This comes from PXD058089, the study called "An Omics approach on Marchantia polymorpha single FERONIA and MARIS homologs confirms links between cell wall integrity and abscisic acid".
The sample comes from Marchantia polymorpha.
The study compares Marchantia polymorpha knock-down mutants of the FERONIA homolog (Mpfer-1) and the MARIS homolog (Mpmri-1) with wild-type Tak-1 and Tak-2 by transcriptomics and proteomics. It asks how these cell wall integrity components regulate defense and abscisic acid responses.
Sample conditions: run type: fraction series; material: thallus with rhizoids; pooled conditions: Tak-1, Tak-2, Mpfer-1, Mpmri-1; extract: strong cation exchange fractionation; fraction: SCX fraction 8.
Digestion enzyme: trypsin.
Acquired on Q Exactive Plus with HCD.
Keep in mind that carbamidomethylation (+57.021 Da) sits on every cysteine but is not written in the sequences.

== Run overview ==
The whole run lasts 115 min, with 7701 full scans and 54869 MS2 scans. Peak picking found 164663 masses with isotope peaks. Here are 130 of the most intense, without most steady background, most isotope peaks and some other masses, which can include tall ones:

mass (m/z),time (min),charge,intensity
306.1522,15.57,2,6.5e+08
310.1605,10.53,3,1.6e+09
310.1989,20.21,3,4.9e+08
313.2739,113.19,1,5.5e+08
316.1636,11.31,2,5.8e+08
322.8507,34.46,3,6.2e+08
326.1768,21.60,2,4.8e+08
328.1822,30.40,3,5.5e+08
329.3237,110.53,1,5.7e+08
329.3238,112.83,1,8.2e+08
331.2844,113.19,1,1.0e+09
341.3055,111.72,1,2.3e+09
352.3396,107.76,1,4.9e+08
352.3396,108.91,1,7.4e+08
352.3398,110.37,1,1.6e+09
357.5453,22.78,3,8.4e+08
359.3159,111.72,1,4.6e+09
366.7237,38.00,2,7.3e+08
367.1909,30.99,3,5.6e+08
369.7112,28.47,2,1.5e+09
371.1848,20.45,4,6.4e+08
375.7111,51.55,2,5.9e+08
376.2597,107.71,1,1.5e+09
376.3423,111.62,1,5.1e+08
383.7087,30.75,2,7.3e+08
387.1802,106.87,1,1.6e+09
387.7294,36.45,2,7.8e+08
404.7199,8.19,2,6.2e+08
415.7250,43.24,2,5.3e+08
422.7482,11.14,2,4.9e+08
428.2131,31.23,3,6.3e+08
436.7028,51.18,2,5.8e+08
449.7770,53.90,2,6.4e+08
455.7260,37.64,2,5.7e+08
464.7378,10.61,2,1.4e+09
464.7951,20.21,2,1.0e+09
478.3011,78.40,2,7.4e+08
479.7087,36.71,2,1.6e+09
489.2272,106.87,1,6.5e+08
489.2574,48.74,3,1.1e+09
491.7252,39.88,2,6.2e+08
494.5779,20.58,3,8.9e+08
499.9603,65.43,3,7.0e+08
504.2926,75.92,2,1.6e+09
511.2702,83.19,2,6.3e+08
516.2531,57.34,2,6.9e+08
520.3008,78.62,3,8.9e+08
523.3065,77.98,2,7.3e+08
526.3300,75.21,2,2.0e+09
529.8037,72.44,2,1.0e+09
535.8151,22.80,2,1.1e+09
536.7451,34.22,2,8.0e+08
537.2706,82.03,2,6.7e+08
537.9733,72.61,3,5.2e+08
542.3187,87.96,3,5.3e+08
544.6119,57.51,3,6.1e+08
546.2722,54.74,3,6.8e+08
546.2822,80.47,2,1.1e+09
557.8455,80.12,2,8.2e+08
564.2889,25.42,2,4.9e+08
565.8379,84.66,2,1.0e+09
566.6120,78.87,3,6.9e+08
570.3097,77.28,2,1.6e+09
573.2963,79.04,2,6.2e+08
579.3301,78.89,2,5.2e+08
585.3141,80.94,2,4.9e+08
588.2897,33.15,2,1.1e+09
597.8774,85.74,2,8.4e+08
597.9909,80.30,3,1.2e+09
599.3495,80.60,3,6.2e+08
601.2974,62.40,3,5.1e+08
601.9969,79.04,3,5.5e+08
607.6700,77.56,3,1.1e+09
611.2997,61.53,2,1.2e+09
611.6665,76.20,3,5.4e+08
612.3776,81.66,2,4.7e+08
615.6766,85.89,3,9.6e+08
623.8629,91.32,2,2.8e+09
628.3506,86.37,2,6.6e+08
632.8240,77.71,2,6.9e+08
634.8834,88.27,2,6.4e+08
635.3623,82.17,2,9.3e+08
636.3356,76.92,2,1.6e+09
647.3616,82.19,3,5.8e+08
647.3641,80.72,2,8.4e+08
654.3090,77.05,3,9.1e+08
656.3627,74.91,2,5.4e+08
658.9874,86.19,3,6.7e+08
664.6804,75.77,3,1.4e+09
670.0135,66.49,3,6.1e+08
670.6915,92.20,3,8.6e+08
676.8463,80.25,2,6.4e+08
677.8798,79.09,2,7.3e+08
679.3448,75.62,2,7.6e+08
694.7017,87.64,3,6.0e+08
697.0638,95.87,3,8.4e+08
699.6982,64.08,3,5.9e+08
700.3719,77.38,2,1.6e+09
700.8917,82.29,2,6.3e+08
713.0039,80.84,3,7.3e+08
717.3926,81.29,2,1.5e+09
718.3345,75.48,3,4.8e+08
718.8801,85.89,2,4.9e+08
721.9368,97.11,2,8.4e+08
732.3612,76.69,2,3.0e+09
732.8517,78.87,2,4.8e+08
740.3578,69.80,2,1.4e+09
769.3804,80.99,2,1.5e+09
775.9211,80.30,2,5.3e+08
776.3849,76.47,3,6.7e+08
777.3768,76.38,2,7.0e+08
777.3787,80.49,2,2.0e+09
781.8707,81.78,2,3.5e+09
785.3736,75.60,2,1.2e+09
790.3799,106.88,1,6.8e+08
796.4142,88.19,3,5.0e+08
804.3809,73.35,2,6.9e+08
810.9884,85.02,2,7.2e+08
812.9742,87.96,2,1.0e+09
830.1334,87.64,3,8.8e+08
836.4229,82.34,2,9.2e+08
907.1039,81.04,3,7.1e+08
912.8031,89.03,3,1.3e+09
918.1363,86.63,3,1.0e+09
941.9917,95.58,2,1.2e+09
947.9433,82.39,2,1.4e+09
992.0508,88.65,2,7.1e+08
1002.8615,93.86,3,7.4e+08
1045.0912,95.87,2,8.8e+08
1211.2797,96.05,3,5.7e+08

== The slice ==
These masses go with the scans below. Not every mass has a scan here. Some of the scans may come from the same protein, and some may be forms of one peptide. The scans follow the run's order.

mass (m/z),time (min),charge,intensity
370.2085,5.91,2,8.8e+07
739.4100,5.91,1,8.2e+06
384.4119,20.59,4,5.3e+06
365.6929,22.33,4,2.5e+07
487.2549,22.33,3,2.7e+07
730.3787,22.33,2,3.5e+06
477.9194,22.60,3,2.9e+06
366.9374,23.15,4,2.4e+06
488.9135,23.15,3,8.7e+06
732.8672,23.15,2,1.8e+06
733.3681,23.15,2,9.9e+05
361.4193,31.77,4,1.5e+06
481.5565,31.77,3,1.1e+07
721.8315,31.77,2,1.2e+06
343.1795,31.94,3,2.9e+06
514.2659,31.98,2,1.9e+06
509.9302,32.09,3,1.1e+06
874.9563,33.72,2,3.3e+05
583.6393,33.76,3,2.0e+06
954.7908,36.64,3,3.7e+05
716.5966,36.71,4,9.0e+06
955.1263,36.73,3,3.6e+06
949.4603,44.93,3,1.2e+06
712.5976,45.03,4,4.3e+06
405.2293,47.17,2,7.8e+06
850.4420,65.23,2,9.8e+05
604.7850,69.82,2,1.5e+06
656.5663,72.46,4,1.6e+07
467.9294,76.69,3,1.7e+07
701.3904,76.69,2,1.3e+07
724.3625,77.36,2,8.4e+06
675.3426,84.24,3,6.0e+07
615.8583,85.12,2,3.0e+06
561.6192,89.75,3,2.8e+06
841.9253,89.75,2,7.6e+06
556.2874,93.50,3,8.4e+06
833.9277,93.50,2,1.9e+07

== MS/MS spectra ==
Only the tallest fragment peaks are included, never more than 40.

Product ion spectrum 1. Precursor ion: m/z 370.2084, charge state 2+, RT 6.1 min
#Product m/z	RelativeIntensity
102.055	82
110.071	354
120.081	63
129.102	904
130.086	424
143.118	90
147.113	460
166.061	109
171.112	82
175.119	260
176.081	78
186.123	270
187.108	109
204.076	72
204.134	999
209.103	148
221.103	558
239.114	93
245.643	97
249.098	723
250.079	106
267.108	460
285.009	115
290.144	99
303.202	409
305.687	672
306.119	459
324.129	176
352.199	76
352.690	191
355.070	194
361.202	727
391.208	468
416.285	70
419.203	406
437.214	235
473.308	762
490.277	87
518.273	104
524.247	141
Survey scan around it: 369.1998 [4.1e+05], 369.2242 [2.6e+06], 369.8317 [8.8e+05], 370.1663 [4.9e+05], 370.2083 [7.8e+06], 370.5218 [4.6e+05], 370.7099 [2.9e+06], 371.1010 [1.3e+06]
Marked peaks:
  147.113 y1+ +K
  204.134 y2+ +G
  303.202 y3+ +V
  416.285 y4+ +L
  473.308 y5+ +G
  305.687 y6++ +H
  267.108 b2+ +EH
  324.129 b3+ +G
  437.214 b4+ +L
  129.102 y1-H2O+
  130.086 y1-NH3+
  186.123 y2-H2O+
  187.108 y2-NH3+
  249.098 b2-H2O+
  306.119 b3-H2O+
  419.203 b4-H2O+
  518.273 b5-H2O+
  102.055 a1+
  239.114 a2+
  361.202 precursor-H2O++
  143.118 int. GL-CO
  171.112 int. GL
  110.071 immonium H
Candidate: EHGLVGK
Reliability: very strong, 99%
Source protein: catechol O-methyltransferase (AXG93_4486s1130, A0A176WAD1)

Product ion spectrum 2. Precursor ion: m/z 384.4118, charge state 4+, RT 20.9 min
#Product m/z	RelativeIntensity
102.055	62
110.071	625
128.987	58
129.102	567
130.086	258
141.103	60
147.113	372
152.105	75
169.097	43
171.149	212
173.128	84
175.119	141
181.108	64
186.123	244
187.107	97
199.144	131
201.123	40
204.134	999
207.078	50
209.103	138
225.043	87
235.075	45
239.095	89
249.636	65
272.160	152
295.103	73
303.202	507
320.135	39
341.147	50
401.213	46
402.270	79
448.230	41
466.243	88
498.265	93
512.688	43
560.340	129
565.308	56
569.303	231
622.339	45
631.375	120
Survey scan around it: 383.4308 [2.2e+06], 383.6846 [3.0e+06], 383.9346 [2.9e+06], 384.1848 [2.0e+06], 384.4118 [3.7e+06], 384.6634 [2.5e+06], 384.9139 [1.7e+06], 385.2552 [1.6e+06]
Marked peaks: nothing assigned
Candidate: no reliable match

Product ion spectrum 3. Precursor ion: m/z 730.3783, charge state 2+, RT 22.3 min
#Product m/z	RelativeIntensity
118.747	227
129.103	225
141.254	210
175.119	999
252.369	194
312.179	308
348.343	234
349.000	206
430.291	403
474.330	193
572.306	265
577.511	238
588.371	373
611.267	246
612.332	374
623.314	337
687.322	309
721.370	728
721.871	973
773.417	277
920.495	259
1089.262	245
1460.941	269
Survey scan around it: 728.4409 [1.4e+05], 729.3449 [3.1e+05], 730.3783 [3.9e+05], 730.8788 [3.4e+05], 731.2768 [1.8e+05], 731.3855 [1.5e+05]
Marked peaks:
  175.119 y1+ +R
  430.291 y3+ +VR
  773.417 y6+ +VED
  623.314 y10++
  572.306 b5+
  687.322 b6+ +D
  721.370 precursor-H2O++
  721.871 precursor-NH3++
Candidate: LTNKDDVEDVRR
Reliability: strong, 90%
Source protein: non-specific serine/threonine protein kinase (AXG93_4530s1170, A0A176VW93)

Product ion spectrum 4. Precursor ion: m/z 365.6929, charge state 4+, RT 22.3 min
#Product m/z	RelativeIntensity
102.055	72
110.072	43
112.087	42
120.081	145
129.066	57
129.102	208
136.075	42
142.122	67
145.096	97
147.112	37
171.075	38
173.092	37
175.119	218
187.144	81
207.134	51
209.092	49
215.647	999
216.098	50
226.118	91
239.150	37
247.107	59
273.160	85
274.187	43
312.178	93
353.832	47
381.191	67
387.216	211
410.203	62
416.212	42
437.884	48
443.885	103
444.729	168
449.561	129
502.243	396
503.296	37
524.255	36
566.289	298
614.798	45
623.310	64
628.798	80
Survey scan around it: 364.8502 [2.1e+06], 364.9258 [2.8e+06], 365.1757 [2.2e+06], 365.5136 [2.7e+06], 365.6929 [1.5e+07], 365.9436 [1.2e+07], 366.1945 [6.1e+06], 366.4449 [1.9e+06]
Marked peaks:
  175.119 y1+ +R
  215.647 y3++ +VR
  273.160 y4++ +D
  387.216 y6++ +VE
  444.729 y7++ +D
  502.243 y8++ +D
  566.289 y9++ +K
  623.310 y10++ +N
  449.561 y11+++ +T
  207.134 y3-NH3++
  614.798 y10-NH3++
  187.144 a2+
  216.098 int. TN
  102.055 immonium E
  112.087 immonium R-NH3
Candidate: LTNKDDVEDVRR
Reliability: very strong, 99%
Source protein: non-specific serine/threonine protein kinase (AXG93_4530s1170, A0A176VW93)

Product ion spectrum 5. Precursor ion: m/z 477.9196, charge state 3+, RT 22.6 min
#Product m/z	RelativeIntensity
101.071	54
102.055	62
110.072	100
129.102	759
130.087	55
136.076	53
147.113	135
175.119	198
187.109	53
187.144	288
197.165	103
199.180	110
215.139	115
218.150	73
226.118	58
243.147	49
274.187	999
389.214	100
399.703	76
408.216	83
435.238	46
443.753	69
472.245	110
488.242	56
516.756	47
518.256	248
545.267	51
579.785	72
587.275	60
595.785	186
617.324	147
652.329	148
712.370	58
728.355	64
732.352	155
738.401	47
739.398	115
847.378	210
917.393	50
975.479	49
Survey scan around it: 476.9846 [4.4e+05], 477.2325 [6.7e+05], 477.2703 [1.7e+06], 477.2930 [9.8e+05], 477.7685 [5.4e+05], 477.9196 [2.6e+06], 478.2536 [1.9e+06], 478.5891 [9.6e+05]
Marked peaks:
  175.119 y1+ +R
  274.187 y2+ +V
  389.214 y3+ +D
  518.256 y4+ +E
  617.324 y5+ +V
  732.352 y6+ +D
  847.378 y7+ +D
  975.479 y8+ +K
  488.242 y8++
  545.267 y9++ +N
  595.785 y10++ +T
  652.329 y11++ +L
  408.216 b7++
  579.785 b10++ +VED
  587.275 y10-NH3++
  399.703 b7-NH3++
  472.245 precursor-NH3+++
  187.144 int. LT-CO
  215.139 int. LT
  243.147 int. NK
  102.055 immonium E
Candidate: KLTNKDDVEDVR
Reliability: very strong, 99%
Source protein: non-specific serine/threonine protein kinase (AXG93_4530s1170, A0A176VW93)

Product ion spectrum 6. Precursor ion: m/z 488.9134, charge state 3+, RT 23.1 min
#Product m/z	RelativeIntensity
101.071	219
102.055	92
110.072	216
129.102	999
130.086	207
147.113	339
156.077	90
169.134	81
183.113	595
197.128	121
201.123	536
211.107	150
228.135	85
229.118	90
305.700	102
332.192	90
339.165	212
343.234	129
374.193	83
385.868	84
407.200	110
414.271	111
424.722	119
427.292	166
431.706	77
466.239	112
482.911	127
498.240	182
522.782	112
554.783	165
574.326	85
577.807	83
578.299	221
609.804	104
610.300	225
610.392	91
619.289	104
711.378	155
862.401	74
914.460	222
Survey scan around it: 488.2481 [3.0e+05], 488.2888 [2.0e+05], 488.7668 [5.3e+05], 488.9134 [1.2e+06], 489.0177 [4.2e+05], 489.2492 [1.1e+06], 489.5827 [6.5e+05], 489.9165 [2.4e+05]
Marked peaks:
  147.113 y1+ +K
  332.192 y3+ +GQ
  711.378 y6+ +HLE
  424.722 y7++ +H
  498.240 y8++ +M(+15.99)
  554.783 y9++ +I
  229.118 b2+ +EV
  129.102 y1-H2O+
  130.086 y1-NH3+
  466.239 y8-CH4SO++
  522.782 y9-CH4SO++
  609.804 y10-H2O++
  610.300 y10-NH3++
  211.107 b2-H2O+
  339.165 b3-H2O+
  102.055 a1+
  201.123 a2+
  482.911 precursor-H2O+++
  228.135 int. VQ
  101.071 immonium Q
  110.072 immonium H
Candidate: EVQIM(+15.99)HHLEGQK
Reliability: very strong, 99%
Source protein: non-specific serine/threonine protein kinase (AXG93_4530s1170, A0A176VW93)

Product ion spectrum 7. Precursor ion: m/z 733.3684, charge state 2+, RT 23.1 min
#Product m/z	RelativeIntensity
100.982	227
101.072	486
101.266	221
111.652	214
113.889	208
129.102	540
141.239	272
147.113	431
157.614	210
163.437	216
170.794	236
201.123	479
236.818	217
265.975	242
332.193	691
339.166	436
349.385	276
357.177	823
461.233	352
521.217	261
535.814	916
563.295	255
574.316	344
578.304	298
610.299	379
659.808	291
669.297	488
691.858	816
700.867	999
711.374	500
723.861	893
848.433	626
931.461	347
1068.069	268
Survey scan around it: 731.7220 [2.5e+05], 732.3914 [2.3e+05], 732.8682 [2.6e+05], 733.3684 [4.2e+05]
Marked peaks:
  147.113 y1+ +K
  332.193 y3+ +GQ
  461.233 y4+ +E
  574.316 y5+ +L
  711.374 y6+ +H
  848.433 y7+ +H
  357.177 b3+ +EVQ
  659.808 b11++
  129.102 y1-H2O+
  610.299 y10-NH3++
  339.166 b3-H2O+
  201.123 a2+
  700.867 precursor-CH4SO++
  723.861 precursor-H2O++
  101.072 immonium Q
Candidate: EVQIM(+15.99)HHLEGQK selected as M+1
Reliability: very strong, 99%
Source protein: non-specific serine/threonine protein kinase (AXG93_4530s1170, A0A176VW93)

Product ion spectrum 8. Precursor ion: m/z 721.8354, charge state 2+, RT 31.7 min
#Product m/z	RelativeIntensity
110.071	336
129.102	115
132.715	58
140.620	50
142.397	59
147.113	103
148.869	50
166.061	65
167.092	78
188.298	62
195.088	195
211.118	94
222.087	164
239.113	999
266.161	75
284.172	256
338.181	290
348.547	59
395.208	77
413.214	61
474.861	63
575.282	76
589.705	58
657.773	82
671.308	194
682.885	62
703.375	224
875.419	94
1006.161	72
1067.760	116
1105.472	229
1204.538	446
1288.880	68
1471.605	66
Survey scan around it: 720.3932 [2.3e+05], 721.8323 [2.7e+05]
Marked peaks:
  147.113 y1+ +K
  284.172 y2+ +H
  413.214 y3+ +E
  875.419 y7+
  1105.472 y9+ +DD
  1204.538 y10+ +V
  671.308 y11++ +H
  239.113 b2+ +TH
  338.181 b3+ +V
  129.102 y1-H2O+
  266.161 y2-H2O+
  395.208 y3-H2O+
  211.118 a2+
  110.071 immonium H
Candidate: THVDDFDTVEHK
Reliability: strong, 90%
Source protein: catechol O-methyltransferase (AXG93_4486s1130, A0A176WAD1)

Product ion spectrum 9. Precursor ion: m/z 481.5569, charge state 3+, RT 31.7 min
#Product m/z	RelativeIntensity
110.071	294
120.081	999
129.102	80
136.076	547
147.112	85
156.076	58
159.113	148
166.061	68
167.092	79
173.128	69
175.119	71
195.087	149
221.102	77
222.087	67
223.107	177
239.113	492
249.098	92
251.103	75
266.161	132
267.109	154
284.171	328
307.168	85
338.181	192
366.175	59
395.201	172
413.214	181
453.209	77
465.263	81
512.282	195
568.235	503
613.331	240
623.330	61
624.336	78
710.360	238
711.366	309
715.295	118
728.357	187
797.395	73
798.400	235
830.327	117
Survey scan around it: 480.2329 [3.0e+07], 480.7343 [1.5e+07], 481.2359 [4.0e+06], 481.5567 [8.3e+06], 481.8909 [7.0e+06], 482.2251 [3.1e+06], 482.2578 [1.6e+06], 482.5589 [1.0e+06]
Same neutral mass as scan 8, at another charge and at about the same time. Shared peaks include that scan's b2+, b3+, y1+, y2+ and y3+.
Marked peaks:
  147.112 y1+ +K
  284.171 y2+ +H
  413.214 y3+ +E
  512.282 y4+ +V
  613.331 y5+ +T
  307.168 y5++
  728.357 y6+ +D
  239.113 b2+ +TH
  338.181 b3+ +V
  453.209 b4+ +D
  568.235 b5+ +D
  830.327 b7+ +FD
  129.102 y1-H2O+
  266.161 y2-H2O+
  395.201 y3-H2O+
  221.102 b2-H2O+
  249.098 int. EH-H2O
  267.109 int. EH
  366.175 int. VEH
  110.071 immonium H
  120.081 immonium F
Candidate: THVDDFDTVEHK
Reliability: very strong, 99%
Source protein: catechol O-methyltransferase (AXG93_4486s1130, A0A176WAD1)

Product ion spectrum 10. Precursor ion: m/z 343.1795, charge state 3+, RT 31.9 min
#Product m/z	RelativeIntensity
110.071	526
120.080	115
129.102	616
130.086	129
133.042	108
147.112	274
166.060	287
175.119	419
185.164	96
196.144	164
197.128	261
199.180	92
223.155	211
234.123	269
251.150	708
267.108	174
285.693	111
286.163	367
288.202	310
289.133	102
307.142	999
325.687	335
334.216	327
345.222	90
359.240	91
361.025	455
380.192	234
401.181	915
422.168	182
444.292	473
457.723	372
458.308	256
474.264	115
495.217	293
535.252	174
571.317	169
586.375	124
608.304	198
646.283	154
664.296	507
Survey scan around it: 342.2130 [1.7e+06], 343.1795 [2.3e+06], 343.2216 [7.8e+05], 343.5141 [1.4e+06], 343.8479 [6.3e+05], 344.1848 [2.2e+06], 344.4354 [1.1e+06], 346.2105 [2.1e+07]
Marked peaks:
  147.112 y1+ +K
  307.142 y2+ +C
  422.168 y3+ +D
  535.252 y4+ +L
  664.296 y5+ +E
  401.181 y6++ +H
  457.723 y7++ +L
  129.102 y1-H2O+
  130.086 y1-NH3+
  289.133 y2-H2O+
  646.283 y5-H2O+
  199.180 a2+
  380.192 int. LHE
  495.217 int. HELD
  110.071 immonium H
  133.042 immonium C(cam)
Candidate: LLHELDCK
Reliability: very strong, 99%
Source protein: catechol O-methyltransferase (AXG93_4486s1130, A0A176WAD1)

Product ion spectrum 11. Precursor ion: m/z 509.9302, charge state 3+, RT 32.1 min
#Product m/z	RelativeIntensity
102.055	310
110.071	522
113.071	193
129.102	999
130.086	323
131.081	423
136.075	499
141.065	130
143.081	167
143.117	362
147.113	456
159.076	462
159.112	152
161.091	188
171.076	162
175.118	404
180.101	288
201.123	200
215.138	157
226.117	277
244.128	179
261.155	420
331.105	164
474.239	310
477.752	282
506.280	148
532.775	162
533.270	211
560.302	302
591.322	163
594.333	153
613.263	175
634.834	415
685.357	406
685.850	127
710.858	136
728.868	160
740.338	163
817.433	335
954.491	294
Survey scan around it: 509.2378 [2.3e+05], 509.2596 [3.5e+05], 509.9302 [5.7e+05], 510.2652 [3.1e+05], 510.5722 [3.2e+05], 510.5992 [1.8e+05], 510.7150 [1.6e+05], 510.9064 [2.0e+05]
Marked peaks:
  147.113 y1+ +K
  261.155 y2+ +N
  131.081 y2++
  560.302 y5+ +GLE
  817.433 y8+ +GSI
  954.491 y9+ +H
  477.752 y9++
  591.322 y11++ +VQ
  634.834 y12++ +S
  685.357 y13++ +T
  728.868 y14++ +S
  159.076 b2+ +AS
  129.102 y1-H2O+
  130.086 y1-NH3+
  244.128 y2-NH3+
  532.775 y10-H2O++
  533.270 y10-NH3++
  141.065 b2-H2O+
  201.123 int. SI
  102.055 immonium E
  110.071 immonium H
Candidate: ASTSVQHGSIGLENK
Reliability: very strong, 99%
Source protein: C-terminal of Roc (COR) domain-containing protein (Mp_4g13150, A0AAF6B9F4)

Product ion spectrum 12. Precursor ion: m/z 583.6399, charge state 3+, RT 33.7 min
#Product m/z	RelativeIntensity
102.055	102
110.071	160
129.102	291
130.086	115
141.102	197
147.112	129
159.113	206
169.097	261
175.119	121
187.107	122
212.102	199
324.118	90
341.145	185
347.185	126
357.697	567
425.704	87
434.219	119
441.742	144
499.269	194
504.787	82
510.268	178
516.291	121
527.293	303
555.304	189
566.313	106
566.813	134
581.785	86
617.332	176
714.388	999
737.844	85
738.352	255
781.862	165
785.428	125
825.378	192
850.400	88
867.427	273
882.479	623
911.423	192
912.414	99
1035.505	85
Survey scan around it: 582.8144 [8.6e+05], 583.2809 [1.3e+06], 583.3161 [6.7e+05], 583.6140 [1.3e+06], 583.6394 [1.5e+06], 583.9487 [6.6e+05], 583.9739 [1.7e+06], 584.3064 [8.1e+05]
Marked peaks:
  175.119 y1+ +R
  516.291 y4+ +NVQ
  617.332 y5+ +T
  714.388 y6+ +P
  357.697 y6++
  785.428 y7+ +A
  882.479 y8+ +P
  441.742 y8++
  527.293 b5+
  867.427 b8+ +PNE
  434.219 b8++
  510.268 b5-NH3+
  850.400 b8-NH3+
  425.704 b8-NH3++
  141.102 int. PA-CO
  169.097 int. PA
  212.102 int. NP
  341.145 int. PNE
  102.055 immonium E
Candidate: KNGLNPNEPAPTNVQR
Reliability: strong, 90%
Source protein: non-specific serine/threonine protein kinase (AXG93_4530s1170, A0A176VW93)

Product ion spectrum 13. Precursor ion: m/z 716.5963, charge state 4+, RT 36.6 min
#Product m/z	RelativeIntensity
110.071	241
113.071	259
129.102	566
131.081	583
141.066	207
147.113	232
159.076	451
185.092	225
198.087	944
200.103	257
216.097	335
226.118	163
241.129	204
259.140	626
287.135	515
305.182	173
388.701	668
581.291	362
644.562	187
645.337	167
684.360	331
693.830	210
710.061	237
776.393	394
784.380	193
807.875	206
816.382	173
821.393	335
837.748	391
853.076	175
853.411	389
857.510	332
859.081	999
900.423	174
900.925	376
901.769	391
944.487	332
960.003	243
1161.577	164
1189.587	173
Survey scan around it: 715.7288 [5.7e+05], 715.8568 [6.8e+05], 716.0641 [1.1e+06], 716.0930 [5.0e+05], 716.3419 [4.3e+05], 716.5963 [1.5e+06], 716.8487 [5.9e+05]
Marked peaks:
  147.113 y1+ +K
  305.182 y3+ +SA
  776.393 y8+
  388.701 y8++
  944.487 y10+ +PA
  1189.587 y13+ +GST
  859.081 y29+++
  901.769 y31+++ +GA
  159.076 b2+ +GT
  216.097 b3+ +G
  287.135 b4+ +A
  129.102 y1-H2O+
  141.066 b2-H2O+
  198.087 b3-H2O+
  131.081 a2+
  259.140 a4+
  226.118 int. PQ
  110.071 immonium H
Candidate: GTGAPQGTHGGAGTAGVSAHGSTPAPM(+15.99)GGISAK selected as M+2
Reliability: strong, 85%
Other candidates: something else - very weak, 15%
Source protein: non-specific serine/threonine protein kinase (AXG93_4530s1170, A0A176VW93)

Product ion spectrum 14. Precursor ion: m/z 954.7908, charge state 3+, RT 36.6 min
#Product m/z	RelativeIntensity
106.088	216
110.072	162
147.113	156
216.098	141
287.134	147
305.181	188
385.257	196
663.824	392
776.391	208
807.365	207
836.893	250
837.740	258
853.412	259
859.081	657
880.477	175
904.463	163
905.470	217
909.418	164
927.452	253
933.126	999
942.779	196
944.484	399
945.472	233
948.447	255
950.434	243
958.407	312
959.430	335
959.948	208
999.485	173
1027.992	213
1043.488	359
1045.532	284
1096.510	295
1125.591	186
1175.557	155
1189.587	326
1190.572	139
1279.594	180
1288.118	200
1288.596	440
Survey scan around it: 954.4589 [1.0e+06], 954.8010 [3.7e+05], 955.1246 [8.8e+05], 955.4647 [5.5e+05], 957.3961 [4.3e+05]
Marked peaks:
  147.113 y1+ +K
  305.181 y3+ +SA
  776.391 y8+
  944.484 y10+ +PA
  1045.532 y11+ +T
  1189.587 y13+ +GS
  663.824 y14++ +H
  999.485 y23++
  1027.992 y24++ +G
  1096.510 y25++ +H
  1175.557 y27++ +GT
  1288.118 y29++ +PQ
  216.098 b3+ +GTG
  287.134 b4+ +A
  807.365 b9+
  836.893 b20++
  959.430 b23++ +GST
  1043.488 b25++ +PA
  927.452 y10-NH3+
  1125.591 y13-CH4SO+
  1279.594 y29-NH3++
  950.434 b23-H2O++
  933.126 precursor-CH4SO+++
  948.447 precursor-H2O+++
  110.072 immonium H
Candidate: GTGAPQGTHGGAGTAGVSAHGSTPAPM(+15.99)GGISAK selected as M+1
Reliability: strong, 85%
Other candidates: something else - very weak, 15%
Source protein: non-specific serine/threonine protein kinase (AXG93_4530s1170, A0A176VW93)

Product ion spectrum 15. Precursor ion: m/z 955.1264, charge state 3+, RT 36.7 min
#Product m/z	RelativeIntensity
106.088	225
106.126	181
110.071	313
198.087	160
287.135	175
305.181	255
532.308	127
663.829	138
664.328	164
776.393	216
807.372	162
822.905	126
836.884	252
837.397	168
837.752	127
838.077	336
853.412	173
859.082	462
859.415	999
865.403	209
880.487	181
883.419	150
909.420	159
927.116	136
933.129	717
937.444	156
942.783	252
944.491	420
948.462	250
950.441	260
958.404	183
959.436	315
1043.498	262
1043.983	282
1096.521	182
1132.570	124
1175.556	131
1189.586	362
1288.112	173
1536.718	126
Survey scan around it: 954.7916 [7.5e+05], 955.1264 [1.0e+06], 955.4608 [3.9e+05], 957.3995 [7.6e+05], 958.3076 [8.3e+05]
Marked peaks:
  305.181 y3+ +SAK
  532.308 y6+ +GGI
  776.393 y8+ +PM(+15.99)
  944.491 y10+ +PA
  1132.570 y12+ +ST
  1189.586 y13+ +G
  663.829 y14++ +H
  1096.521 y25++
  1175.556 y27++ +GT
  1288.112 y29++ +PQ
  287.135 b4+
  807.372 b9+
  836.884 b20++
  865.403 b21++ +G
  959.436 b23++ +ST
  1043.498 b25++ +PA
  880.487 y10-CH4SO+
  198.087 b3-H2O+
  950.441 b23-H2O++
  933.129 precursor-CH4SO+++
  948.462 precursor-H2O+++
  110.071 immonium H
  664.328 y14++ M+1
Candidate: GTGAPQGTHGGAGTAGVSAHGSTPAPM(+15.99)GGISAK selected as M+2
Reliability: strong, 85%
Other candidates: GTGAPQGTHGGAGTAGVSAHGSTPAP(+15.99)MGGISAK selected as M+2 - very weak, 5%
Positional isomers that this scan does not fully resolve.
Source protein: non-specific serine/threonine protein kinase (AXG93_4530s1170, A0A176VW93)

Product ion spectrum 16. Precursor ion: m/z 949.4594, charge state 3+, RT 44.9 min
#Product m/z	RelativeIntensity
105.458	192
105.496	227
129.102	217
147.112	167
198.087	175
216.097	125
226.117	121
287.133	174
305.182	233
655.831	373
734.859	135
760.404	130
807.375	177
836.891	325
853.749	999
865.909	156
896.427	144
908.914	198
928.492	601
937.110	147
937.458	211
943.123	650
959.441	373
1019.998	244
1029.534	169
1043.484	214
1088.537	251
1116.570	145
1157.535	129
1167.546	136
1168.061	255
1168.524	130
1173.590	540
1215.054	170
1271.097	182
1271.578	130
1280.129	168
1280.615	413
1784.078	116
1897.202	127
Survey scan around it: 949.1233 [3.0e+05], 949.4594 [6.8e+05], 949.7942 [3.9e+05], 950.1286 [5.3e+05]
Marked peaks:
  147.112 y1+ +K
  305.182 y3+ +SA
  760.404 y8+
  928.492 y10+ +PA
  1029.534 y11+ +T
  1116.570 y12+ +S
  1173.590 y13+ +G
  655.831 y14++ +H
  734.859 y16++ +SA
  1019.998 y24++
  1088.537 y25++ +H
  1167.546 y27++ +GT
  1280.129 y29++ +PQ
  216.097 b3+ +GTG
  287.133 b4+ +A
  807.375 b9+
  836.891 b20++
  908.914 b22++ +GS
  959.441 b23++ +T
  1043.484 b25++ +PA
  1157.535 b27++ +PM
  1271.097 b30++ +GGI
  129.102 y1-H2O+
  198.087 b3-H2O+
  943.123 precursor-H2O+++
  226.117 int. PQ
Candidate: GTGAPQGTHGGAGTAGVSAHGSTPAPMGGISAK selected as M+1
Reliability: strong, 90%
Source protein: non-specific serine/threonine protein kinase (AXG93_4530s1170, A0A176VW93)

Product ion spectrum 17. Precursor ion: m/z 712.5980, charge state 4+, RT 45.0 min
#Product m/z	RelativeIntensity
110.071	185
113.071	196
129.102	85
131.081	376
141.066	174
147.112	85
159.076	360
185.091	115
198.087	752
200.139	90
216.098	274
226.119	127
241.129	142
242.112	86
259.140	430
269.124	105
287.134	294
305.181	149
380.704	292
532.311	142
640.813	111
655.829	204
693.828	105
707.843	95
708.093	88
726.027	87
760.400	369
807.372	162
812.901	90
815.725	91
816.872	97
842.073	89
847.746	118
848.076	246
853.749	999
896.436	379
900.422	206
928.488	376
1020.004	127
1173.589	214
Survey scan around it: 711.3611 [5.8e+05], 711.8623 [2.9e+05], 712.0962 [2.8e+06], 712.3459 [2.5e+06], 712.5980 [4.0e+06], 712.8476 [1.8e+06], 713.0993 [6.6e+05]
Marked peaks:
  147.112 y1+ +K
  305.181 y3+ +SA
  532.311 y6+ +GGI
  760.400 y8+ +PM
  380.704 y8++
  928.488 y10+ +PA
  1173.589 y13+ +GST
  655.829 y14++ +H
  812.901 y18++
  1020.004 y24++
  726.027 y25+++ +H
  853.749 y29+++
  896.436 y31+++ +GA
  159.076 b2+ +GT
  216.098 b3+ +G
  287.134 b4+ +A
  807.372 b9+
  900.422 b32+++
  129.102 y1-H2O+
  200.139 y2-H2O+
  141.066 b2-H2O+
  198.087 b3-H2O+
  269.124 b4-H2O+
  131.081 a2+
  259.140 a4+
  707.843 precursor-NH3++++
  226.119 int. PQ
  110.071 immonium H
  708.093 precursor-NH3++++ M+1
Candidate: GTGAPQGTHGGAGTAGVSAHGSTPAPMGGISAK selected as M+2
Reliability: strong, 90%
Source protein: non-specific serine/threonine protein kinase (AXG93_4530s1170, A0A176VW93)

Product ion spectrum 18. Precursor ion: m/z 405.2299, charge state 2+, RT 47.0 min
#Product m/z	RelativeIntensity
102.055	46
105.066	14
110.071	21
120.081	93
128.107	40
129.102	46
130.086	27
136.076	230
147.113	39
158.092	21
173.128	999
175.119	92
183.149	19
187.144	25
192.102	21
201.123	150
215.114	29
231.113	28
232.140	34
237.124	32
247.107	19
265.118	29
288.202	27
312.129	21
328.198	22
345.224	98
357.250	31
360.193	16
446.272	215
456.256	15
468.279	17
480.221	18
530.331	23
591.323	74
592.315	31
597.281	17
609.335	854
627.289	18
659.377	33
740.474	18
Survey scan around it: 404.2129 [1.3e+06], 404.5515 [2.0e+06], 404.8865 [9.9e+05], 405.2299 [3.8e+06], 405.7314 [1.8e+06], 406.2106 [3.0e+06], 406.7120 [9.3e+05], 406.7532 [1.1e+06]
Marked peaks:
  175.119 y1+ +R
  232.140 y2+ +G
  345.224 y3+ +L
  446.272 y4+ +T
  609.335 y5+ +Y
  201.123 b2+ +SI
  158.092 y1-NH3+
  215.114 y2-NH3+
  328.198 y3-NH3+
  591.323 y5-H2O+
  173.128 a2+
  237.124 int. YT-CO
  247.107 int. YT-H2O
  265.118 int. YT
  136.076 immonium Y
Candidate: SIYTLGR
Reliability: strong, 90%
Source protein: non-specific serine/threonine protein kinase (AXG93_4530s1170, A0A176VW93)
Likely co-fragmented peptide: SSHPAFVEPLK (3+, m/z 404.55): y1+ 147.113, b3+ 312.129, y3+ 357.250, b5+ 480.221, b6+ 627.289

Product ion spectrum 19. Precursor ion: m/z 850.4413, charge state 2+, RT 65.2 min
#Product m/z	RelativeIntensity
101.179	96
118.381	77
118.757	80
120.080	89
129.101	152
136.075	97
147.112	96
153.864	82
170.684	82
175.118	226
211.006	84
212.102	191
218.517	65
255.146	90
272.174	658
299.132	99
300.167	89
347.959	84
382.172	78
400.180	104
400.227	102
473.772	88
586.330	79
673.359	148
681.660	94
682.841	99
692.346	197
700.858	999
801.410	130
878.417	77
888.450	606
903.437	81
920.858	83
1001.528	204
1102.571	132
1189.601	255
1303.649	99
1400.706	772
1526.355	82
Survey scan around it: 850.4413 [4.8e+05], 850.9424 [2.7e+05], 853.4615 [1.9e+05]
Marked peaks:
  175.118 y1+ +R
  272.174 y2+ +P
  400.227 y3+ +Q
  586.330 y5+ +SV
  673.359 y6+ +S
  801.410 y7+ +Q
  888.450 y8+ +S
  1001.528 y9+ +I
  1102.571 y10+ +T
  1189.601 y11+ +S
  1303.649 y12+ +N
  1400.706 y13+ +P
  700.858 y13++
  300.167 b2+ +WI
  255.146 y2-NH3+
  692.346 y13-NH3++
  212.102 int. PN
  299.132 int. PNS
  400.180 int. PNST
Candidate: WIPNSTISQSSVQPR
Reliability: very strong, 99%
Source protein: 6,7-dimethyl-8-ribityllumazine synthase (AXG93_3042s1060, A0A176VSP5)

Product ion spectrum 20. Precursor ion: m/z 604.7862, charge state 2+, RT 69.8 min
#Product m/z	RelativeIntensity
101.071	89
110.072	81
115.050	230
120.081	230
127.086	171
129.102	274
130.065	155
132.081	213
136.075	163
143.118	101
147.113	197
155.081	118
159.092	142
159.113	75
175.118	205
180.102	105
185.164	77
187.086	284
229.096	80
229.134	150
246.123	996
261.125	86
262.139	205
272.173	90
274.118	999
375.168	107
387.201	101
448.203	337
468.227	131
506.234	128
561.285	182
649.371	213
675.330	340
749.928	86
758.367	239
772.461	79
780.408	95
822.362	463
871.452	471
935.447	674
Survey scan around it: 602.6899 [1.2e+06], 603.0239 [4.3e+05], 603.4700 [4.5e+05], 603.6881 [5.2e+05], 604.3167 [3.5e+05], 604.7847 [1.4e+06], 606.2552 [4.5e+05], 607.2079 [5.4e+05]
Marked peaks:
  147.113 y1+ +K
  262.139 y2+ +D
  448.203 y4+ +GE
  561.285 y5+ +I
  675.330 y6+ +N
  822.362 y7+ +M(+15.99)
  935.447 y8+ +L
  468.227 y8++
  274.118 b2+ +SW
  387.201 b3+ +L
  129.102 y1-H2O+
  758.367 y7-CH4SO+
  871.452 y8-CH4SO+
  246.123 a2+
  261.125 int. LM(+15.99)
  375.168 int. LM(+15.99)N
  159.092 immonium W
Candidate: SWLM(+15.99)NIGEDK
Reliability: very strong, 99%
Source protein: catechol O-methyltransferase (AXG93_4486s1130, A0A176WAD1)

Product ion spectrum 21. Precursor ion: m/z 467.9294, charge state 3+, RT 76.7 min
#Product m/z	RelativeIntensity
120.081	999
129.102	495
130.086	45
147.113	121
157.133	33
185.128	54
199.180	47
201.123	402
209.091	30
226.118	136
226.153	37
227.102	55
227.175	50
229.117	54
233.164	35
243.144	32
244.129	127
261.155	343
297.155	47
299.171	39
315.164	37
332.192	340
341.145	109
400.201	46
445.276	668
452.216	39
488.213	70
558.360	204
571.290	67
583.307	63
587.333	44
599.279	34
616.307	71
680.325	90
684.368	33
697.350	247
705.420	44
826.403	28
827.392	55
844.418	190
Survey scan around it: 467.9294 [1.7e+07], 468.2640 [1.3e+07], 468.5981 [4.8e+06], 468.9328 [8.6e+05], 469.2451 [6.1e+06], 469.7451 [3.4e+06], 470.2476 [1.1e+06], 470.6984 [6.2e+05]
Marked peaks:
  147.113 y1+ +K
  261.155 y2+ +N
  332.192 y3+ +A
  445.276 y4+ +L
  558.360 y5+ +L
  587.333 y10++
  229.117 b2+ +DL
  583.307 b5+ +KPE
  697.350 b6+ +N
  844.418 b7+ +F
  129.102 y1-H2O+
  130.086 y1-NH3+
  243.144 y2-H2O+
  244.129 y2-NH3+
  315.164 y3-NH3+
  680.325 b6-NH3+
  826.403 b7-H2O+
  827.392 b7-NH3+
  201.123 a2+
  157.133 int. LA-CO
  185.128 int. LA
  199.180 int. LL-CO
  209.091 int. PE-H2O
  226.153 int. KP
  227.102 int. PE
  227.175 int. LL
  299.171 int. LAN
  341.145 int. PEN
  488.213 int. PENF
  120.081 immonium F
Candidate: DLKPENFLLANK
Reliability: very strong, 99%
Source protein: non-specific serine/threonine protein kinase (AXG93_4530s1170, A0A176VW93)

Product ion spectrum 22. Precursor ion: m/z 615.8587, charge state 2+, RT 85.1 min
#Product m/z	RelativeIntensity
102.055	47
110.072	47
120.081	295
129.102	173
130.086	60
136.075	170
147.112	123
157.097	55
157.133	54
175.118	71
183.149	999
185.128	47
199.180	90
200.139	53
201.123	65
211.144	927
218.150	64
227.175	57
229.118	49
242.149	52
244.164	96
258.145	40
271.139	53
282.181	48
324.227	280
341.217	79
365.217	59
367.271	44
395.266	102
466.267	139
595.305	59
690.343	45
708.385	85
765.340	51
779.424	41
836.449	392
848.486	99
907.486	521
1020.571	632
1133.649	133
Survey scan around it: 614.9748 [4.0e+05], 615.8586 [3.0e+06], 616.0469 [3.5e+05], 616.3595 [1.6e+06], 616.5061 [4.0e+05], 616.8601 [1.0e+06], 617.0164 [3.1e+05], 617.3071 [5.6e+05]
Marked peaks:
  147.112 y1+ +K
  218.150 y2+ +A
  365.217 y3+ +F
  466.267 y4+ +T
  595.305 y5+ +E
  708.385 y6+ +L
  779.424 y7+ +A
  836.449 y8+ +G
  907.486 y9+ +A
  1020.571 y10+ +L
  1133.649 y11+ +L
  211.144 b2+ +PL
  324.227 b3+ +L
  395.266 b4+ +A
  129.102 y1-H2O+
  130.086 y1-NH3+
  200.139 y2-H2O+
  201.123 y2-NH3+
  848.486 b9-H2O+
  183.149 a2+
  367.271 a4+
  157.133 int. LA-CO
  185.128 int. LA
  199.180 int. LL-CO
  227.175 int. LL
  242.149 int. LAG
  102.055 immonium E
  120.081 immonium F
Candidate: PLLAGALETFAK
Reliability: very strong, 99%
Source protein: 6,7-dimethyl-8-ribityllumazine synthase (AXG93_3042s1060, A0A176VSP5)

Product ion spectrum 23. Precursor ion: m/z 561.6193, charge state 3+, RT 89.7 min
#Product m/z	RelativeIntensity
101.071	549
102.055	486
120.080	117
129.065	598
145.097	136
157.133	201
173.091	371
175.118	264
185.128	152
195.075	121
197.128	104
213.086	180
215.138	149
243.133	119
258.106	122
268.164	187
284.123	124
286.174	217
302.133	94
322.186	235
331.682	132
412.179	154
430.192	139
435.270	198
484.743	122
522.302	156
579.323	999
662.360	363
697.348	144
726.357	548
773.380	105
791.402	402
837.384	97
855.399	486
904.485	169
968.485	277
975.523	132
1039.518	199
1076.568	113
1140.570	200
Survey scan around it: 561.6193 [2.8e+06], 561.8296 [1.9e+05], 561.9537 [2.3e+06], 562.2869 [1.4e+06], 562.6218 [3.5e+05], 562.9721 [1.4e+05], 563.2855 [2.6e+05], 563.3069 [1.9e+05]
Marked peaks:
  175.118 y1+ +R
  322.186 y2+ +F
  435.270 y3+ +L
  522.302 y4+ +S
  579.323 y5+ +G
  726.357 y6+ +M(+15.99)
  855.399 y7+ +E
  968.485 y8+ +L
  484.743 y8++
  1039.518 y9+ +A
  1140.570 y10+ +T
  129.065 b2+ +GA
  258.106 b3+ +E
  430.192 b5+ +TA
  662.360 y6-CH4SO+
  791.402 y7-CH4SO+
  837.384 y7-H2O+
  904.485 y8-CH4SO+
  975.523 y9-CH4SO+
  1076.568 y10-CH4SO+
  412.179 b5-H2O+
  697.348 b8-H2O+
  101.071 a2+
  145.097 int. TA-CO
  157.133 int. AL-CO
  173.091 int. TA
  185.128 int. AL
  197.128 int. LT-H2O
  215.138 int. LT
  243.133 int. LE
  268.164 int. TAL-H2O
  284.123 int. AET-H2O
  286.174 int. TAL
  302.133 int. AET
  102.055 immonium E
  120.080 immonium F
Candidate: GAETALTALEM(+15.99)GSLFR
Reliability: very strong, 99%
Source protein: 6,7-dimethyl-8-ribityllumazine synthase (AXG93_3042s1060, A0A176VSP5)

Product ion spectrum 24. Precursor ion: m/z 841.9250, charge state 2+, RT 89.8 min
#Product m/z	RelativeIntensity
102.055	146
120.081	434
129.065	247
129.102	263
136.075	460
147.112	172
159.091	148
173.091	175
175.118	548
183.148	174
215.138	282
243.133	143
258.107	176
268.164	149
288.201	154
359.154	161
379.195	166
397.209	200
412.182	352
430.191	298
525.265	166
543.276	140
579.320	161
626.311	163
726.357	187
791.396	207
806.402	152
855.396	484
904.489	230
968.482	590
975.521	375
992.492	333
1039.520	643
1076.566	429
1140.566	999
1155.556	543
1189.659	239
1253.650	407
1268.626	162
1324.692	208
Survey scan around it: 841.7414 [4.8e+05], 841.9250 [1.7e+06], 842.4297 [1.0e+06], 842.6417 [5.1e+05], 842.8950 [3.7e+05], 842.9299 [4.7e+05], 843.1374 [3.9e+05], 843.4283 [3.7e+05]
Same neutral mass as scan 23, in a different charge state and at about the same time. Shared peaks include scan 23's b5+, y1+, y5+, y6+, y7+, y8+, y9+ and y10+.
Marked peaks:
  175.118 y1+ +R
  579.320 y5+
  726.357 y6+ +M(+15.99)
  855.396 y7+ +E
  968.482 y8+ +L
  1039.520 y9+ +A
  1140.566 y10+ +T
  1253.650 y11+ +L
  1324.692 y12+ +A
  129.065 b2+ +GA
  258.107 b3+ +E
  359.154 b4+ +T
  430.191 b5+ +A
  543.276 b6+ +L
  791.396 y7-CH4SO+
  904.489 y8-CH4SO+
  975.521 y9-CH4SO+
  1076.566 y10-CH4SO+
  1189.659 y11-CH4SO+
  412.182 b5-H2O+
  525.265 b6-H2O+
  626.311 b7-H2O+
  173.091 int. TA
  215.138 int. LT
  243.133 int. LE
  102.055 immonium E
  120.081 immonium F
Candidate: GAETALTALEM(+15.99)GSLFR
Reliability: very strong, 99%
Source protein: 6,7-dimethyl-8-ribityllumazine synthase (AXG93_3042s1060, A0A176VSP5)

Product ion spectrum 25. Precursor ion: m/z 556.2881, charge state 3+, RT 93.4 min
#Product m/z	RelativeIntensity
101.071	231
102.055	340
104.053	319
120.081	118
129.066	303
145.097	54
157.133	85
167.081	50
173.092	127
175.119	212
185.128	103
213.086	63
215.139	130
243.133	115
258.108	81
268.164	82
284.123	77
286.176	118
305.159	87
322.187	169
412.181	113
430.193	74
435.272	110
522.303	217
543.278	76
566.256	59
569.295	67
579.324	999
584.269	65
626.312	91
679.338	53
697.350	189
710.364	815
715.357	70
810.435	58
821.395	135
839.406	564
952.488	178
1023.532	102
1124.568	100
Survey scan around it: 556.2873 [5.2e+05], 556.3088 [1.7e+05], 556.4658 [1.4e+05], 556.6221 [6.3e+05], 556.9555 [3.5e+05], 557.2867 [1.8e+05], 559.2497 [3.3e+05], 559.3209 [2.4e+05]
Compared with scan 24, the neutral mass is about 15.99 Da lighter. Recurring here: scan 24's b2+, b3+, b5+, b6+, y1+ and y5+. Shifted by that mass: scan 24's y6+ to 710.364, y7+ to 839.406, y8+ to 952.488, y9+ to 1023.532, y10+ to 1124.568.
Marked peaks:
  175.119 y1+ +R
  322.187 y2+ +F
  435.272 y3+ +L
  522.303 y4+ +S
  579.324 y5+ +G
  710.364 y6+ +M
  839.406 y7+ +E
  952.488 y8+ +L
  1023.532 y9+ +A
  1124.568 y10+ +T
  129.066 b2+ +GA
  258.108 b3+ +E
  430.193 b5+ +TA
  543.278 b6+ +L
  715.357 b8+ +TA
  305.159 y2-NH3+
  821.395 y7-H2O+
  412.181 b5-H2O+
  626.312 b7-H2O+
  697.350 b8-H2O+
  810.435 b9-H2O+
  101.071 a2+
  145.097 int. TA-CO
  157.133 int. AL-CO
  173.092 int. TA
  185.128 int. AL
  215.139 int. LT
  243.133 int. LE
  268.164 int. TAL-H2O
  286.176 int. TAL
  102.055 immonium E
  104.053 immonium M
  120.081 immonium F
Candidate: GAETALTALEMGSLFR
Reliability: very strong, 99%
Source protein: 6,7-dimethyl-8-ribityllumazine synthase (AXG93_3042s1060, A0A176VSP5)

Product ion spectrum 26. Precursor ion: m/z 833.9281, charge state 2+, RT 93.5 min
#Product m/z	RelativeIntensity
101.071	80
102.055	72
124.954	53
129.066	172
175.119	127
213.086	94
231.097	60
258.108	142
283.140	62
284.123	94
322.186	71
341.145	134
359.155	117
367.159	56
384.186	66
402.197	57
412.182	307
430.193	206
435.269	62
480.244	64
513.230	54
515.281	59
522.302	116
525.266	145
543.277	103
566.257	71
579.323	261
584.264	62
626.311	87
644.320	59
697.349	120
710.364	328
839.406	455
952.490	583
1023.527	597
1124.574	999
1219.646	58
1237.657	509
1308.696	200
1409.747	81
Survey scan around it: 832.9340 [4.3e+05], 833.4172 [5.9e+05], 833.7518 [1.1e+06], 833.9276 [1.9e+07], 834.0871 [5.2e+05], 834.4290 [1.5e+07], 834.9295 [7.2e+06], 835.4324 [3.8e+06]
The same neutral mass as scan 25, at another charge and at about the same time. Recurring here: scan 25's y3+, y4+, y5+, y6+, y7+, y8+, y9+ and y10+.
Marked peaks:
  175.119 y1+ +R
  322.186 y2+ +F
  435.269 y3+ +L
  522.302 y4+ +S
  579.323 y5+ +G
  710.364 y6+ +M
  839.406 y7+ +E
  952.490 y8+ +L
  1023.527 y9+ +A
  1124.574 y10+ +T
  1237.657 y11+ +L
  1308.696 y12+ +A
  1409.747 y13+ +T
  129.066 b2+ +GA
  258.108 b3+ +E
  359.155 b4+ +T
  430.193 b5+ +A
  543.277 b6+ +L
  644.320 b7+ +T
  1219.646 y11-H2O+
  341.145 b4-H2O+
  412.182 b5-H2O+
  525.266 b6-H2O+
  626.311 b7-H2O+
  697.349 b8-H2O+
  101.071 a2+
  402.197 a5+
  515.281 a6+
  213.086 int. ET-H2O
  231.097 int. ET
  102.055 immonium E
Candidate: GAETALTALEMGSLFR
Reliability: very strong, 99%
Source protein: 6,7-dimethyl-8-ribityllumazine synthase (AXG93_3042s1060, A0A176VSP5)

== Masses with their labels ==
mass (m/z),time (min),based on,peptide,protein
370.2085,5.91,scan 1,EHGLVGK,catechol O-methyltransferase (A0A176WAD1)
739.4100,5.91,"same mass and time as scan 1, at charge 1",EHGLVGK,catechol O-methyltransferase (A0A176WAD1)
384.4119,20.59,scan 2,no label,-
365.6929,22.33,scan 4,LTNKDDVEDVRR,non-specific serine/threonine protein kinase (A0A176VW93)
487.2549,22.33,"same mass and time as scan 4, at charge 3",LTNKDDVEDVRR,non-specific serine/threonine protein kinase (A0A176VW93)
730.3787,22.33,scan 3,LTNKDDVEDVRR,non-specific serine/threonine protein kinase (A0A176VW93)
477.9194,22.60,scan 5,KLTNKDDVEDVR,non-specific serine/threonine protein kinase (A0A176VW93)
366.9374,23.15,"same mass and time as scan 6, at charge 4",EVQIM(+15.99)HHLEGQK,non-specific serine/threonine protein kinase (A0A176VW93)
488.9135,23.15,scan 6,EVQIM(+15.99)HHLEGQK,non-specific serine/threonine protein kinase (A0A176VW93)
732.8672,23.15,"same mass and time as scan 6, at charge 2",EVQIM(+15.99)HHLEGQK,non-specific serine/threonine protein kinase (A0A176VW93)
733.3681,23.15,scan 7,EVQIM(+15.99)HHLEGQK selected as M+1,non-specific serine/threonine protein kinase (A0A176VW93)
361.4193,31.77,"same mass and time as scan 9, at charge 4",THVDDFDTVEHK,catechol O-methyltransferase (A0A176WAD1)
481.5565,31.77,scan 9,THVDDFDTVEHK,catechol O-methyltransferase (A0A176WAD1)
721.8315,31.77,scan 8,THVDDFDTVEHK,catechol O-methyltransferase (A0A176WAD1)
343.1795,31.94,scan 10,LLHELDCK,catechol O-methyltransferase (A0A176WAD1)
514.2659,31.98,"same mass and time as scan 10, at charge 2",LLHELDCK,catechol O-methyltransferase (A0A176WAD1)
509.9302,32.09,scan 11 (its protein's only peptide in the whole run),ASTSVQHGSIGLENK,C-terminal of Roc (COR) domain-containing protein (A0AAF6B9F4) (rests on one peptide)
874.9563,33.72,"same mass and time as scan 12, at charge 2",KNGLNPNEPAPTNVQR,non-specific serine/threonine protein kinase (A0A176VW93)
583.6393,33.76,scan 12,KNGLNPNEPAPTNVQR,non-specific serine/threonine protein kinase (A0A176VW93)
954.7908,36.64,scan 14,GTGAPQGTHGGAGTAGVSAHGSTPAPM(+15.99)GGISAK selected as M+1,non-specific serine/threonine protein kinase (A0A176VW93)
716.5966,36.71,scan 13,GTGAPQGTHGGAGTAGVSAHGSTPAPM(+15.99)GGISAK selected as M+2,non-specific serine/threonine protein kinase (A0A176VW93)
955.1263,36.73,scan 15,GTGAPQGTHGGAGTAGVSAHGSTPAPM(+15.99)GGISAK selected as M+2 (site uncertain),non-specific serine/threonine protein kinase (A0A176VW93)
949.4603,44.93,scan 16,GTGAPQGTHGGAGTAGVSAHGSTPAPMGGISAK selected as M+1,non-specific serine/threonine protein kinase (A0A176VW93)
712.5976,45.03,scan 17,GTGAPQGTHGGAGTAGVSAHGSTPAPMGGISAK selected as M+2,non-specific serine/threonine protein kinase (A0A176VW93)
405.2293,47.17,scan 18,SIYTLGR,non-specific serine/threonine protein kinase (A0A176VW93)
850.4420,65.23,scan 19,WIPNSTISQSSVQPR,"6,7-dimethyl-8-ribityllumazine synthase (A0A176VSP5)"
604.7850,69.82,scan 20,SWLM(+15.99)NIGEDK,catechol O-methyltransferase (A0A176WAD1)
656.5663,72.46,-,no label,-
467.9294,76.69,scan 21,DLKPENFLLANK,non-specific serine/threonine protein kinase (A0A176VW93)
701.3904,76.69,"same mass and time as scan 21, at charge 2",DLKPENFLLANK,non-specific serine/threonine protein kinase (A0A176VW93)
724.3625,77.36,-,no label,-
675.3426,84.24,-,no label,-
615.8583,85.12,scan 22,PLLAGALETFAK,"6,7-dimethyl-8-ribityllumazine synthase (A0A176VSP5)"
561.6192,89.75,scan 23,GAETALTALEM(+15.99)GSLFR,"6,7-dimethyl-8-ribityllumazine synthase (A0A176VSP5)"
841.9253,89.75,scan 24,GAETALTALEM(+15.99)GSLFR,"6,7-dimethyl-8-ribityllumazine synthase (A0A176VSP5)"
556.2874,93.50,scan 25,GAETALTALEMGSLFR,"6,7-dimethyl-8-ribityllumazine synthase (A0A176VSP5)"
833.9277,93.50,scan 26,GAETALTALEMGSLFR,"6,7-dimethyl-8-ribityllumazine synthase (A0A176VSP5)"

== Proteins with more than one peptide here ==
- Scans 1, 8, 9, 10 and 20: 4 peptides of catechol O-methyltransferase (AXG93_4486s1130, A0A176WAD1). These scans cover residues 61-70, 154-161, 184-190 and 214-225 of its 244 residues.
- Scans 3, 4, 5, 6, 7, 12, 13, 14, 15, 16, 17, 18 and 21: 7 peptides of non-specific serine/threonine protein kinase (AXG93_4530s1170, A0A176VW93). These scans cover residues 12-60, 79-85, 116-140 and 205-216 of its 588 residues.
- Scans 19, 22, 23, 24, 25 and 26: 3 peptides of 6,7-dimethyl-8-ribityllumazine synthase (AXG93_3042s1060, A0A176VSP5). These scans cover residues 55-69, 100-111 and 207-222 of its 231 residues.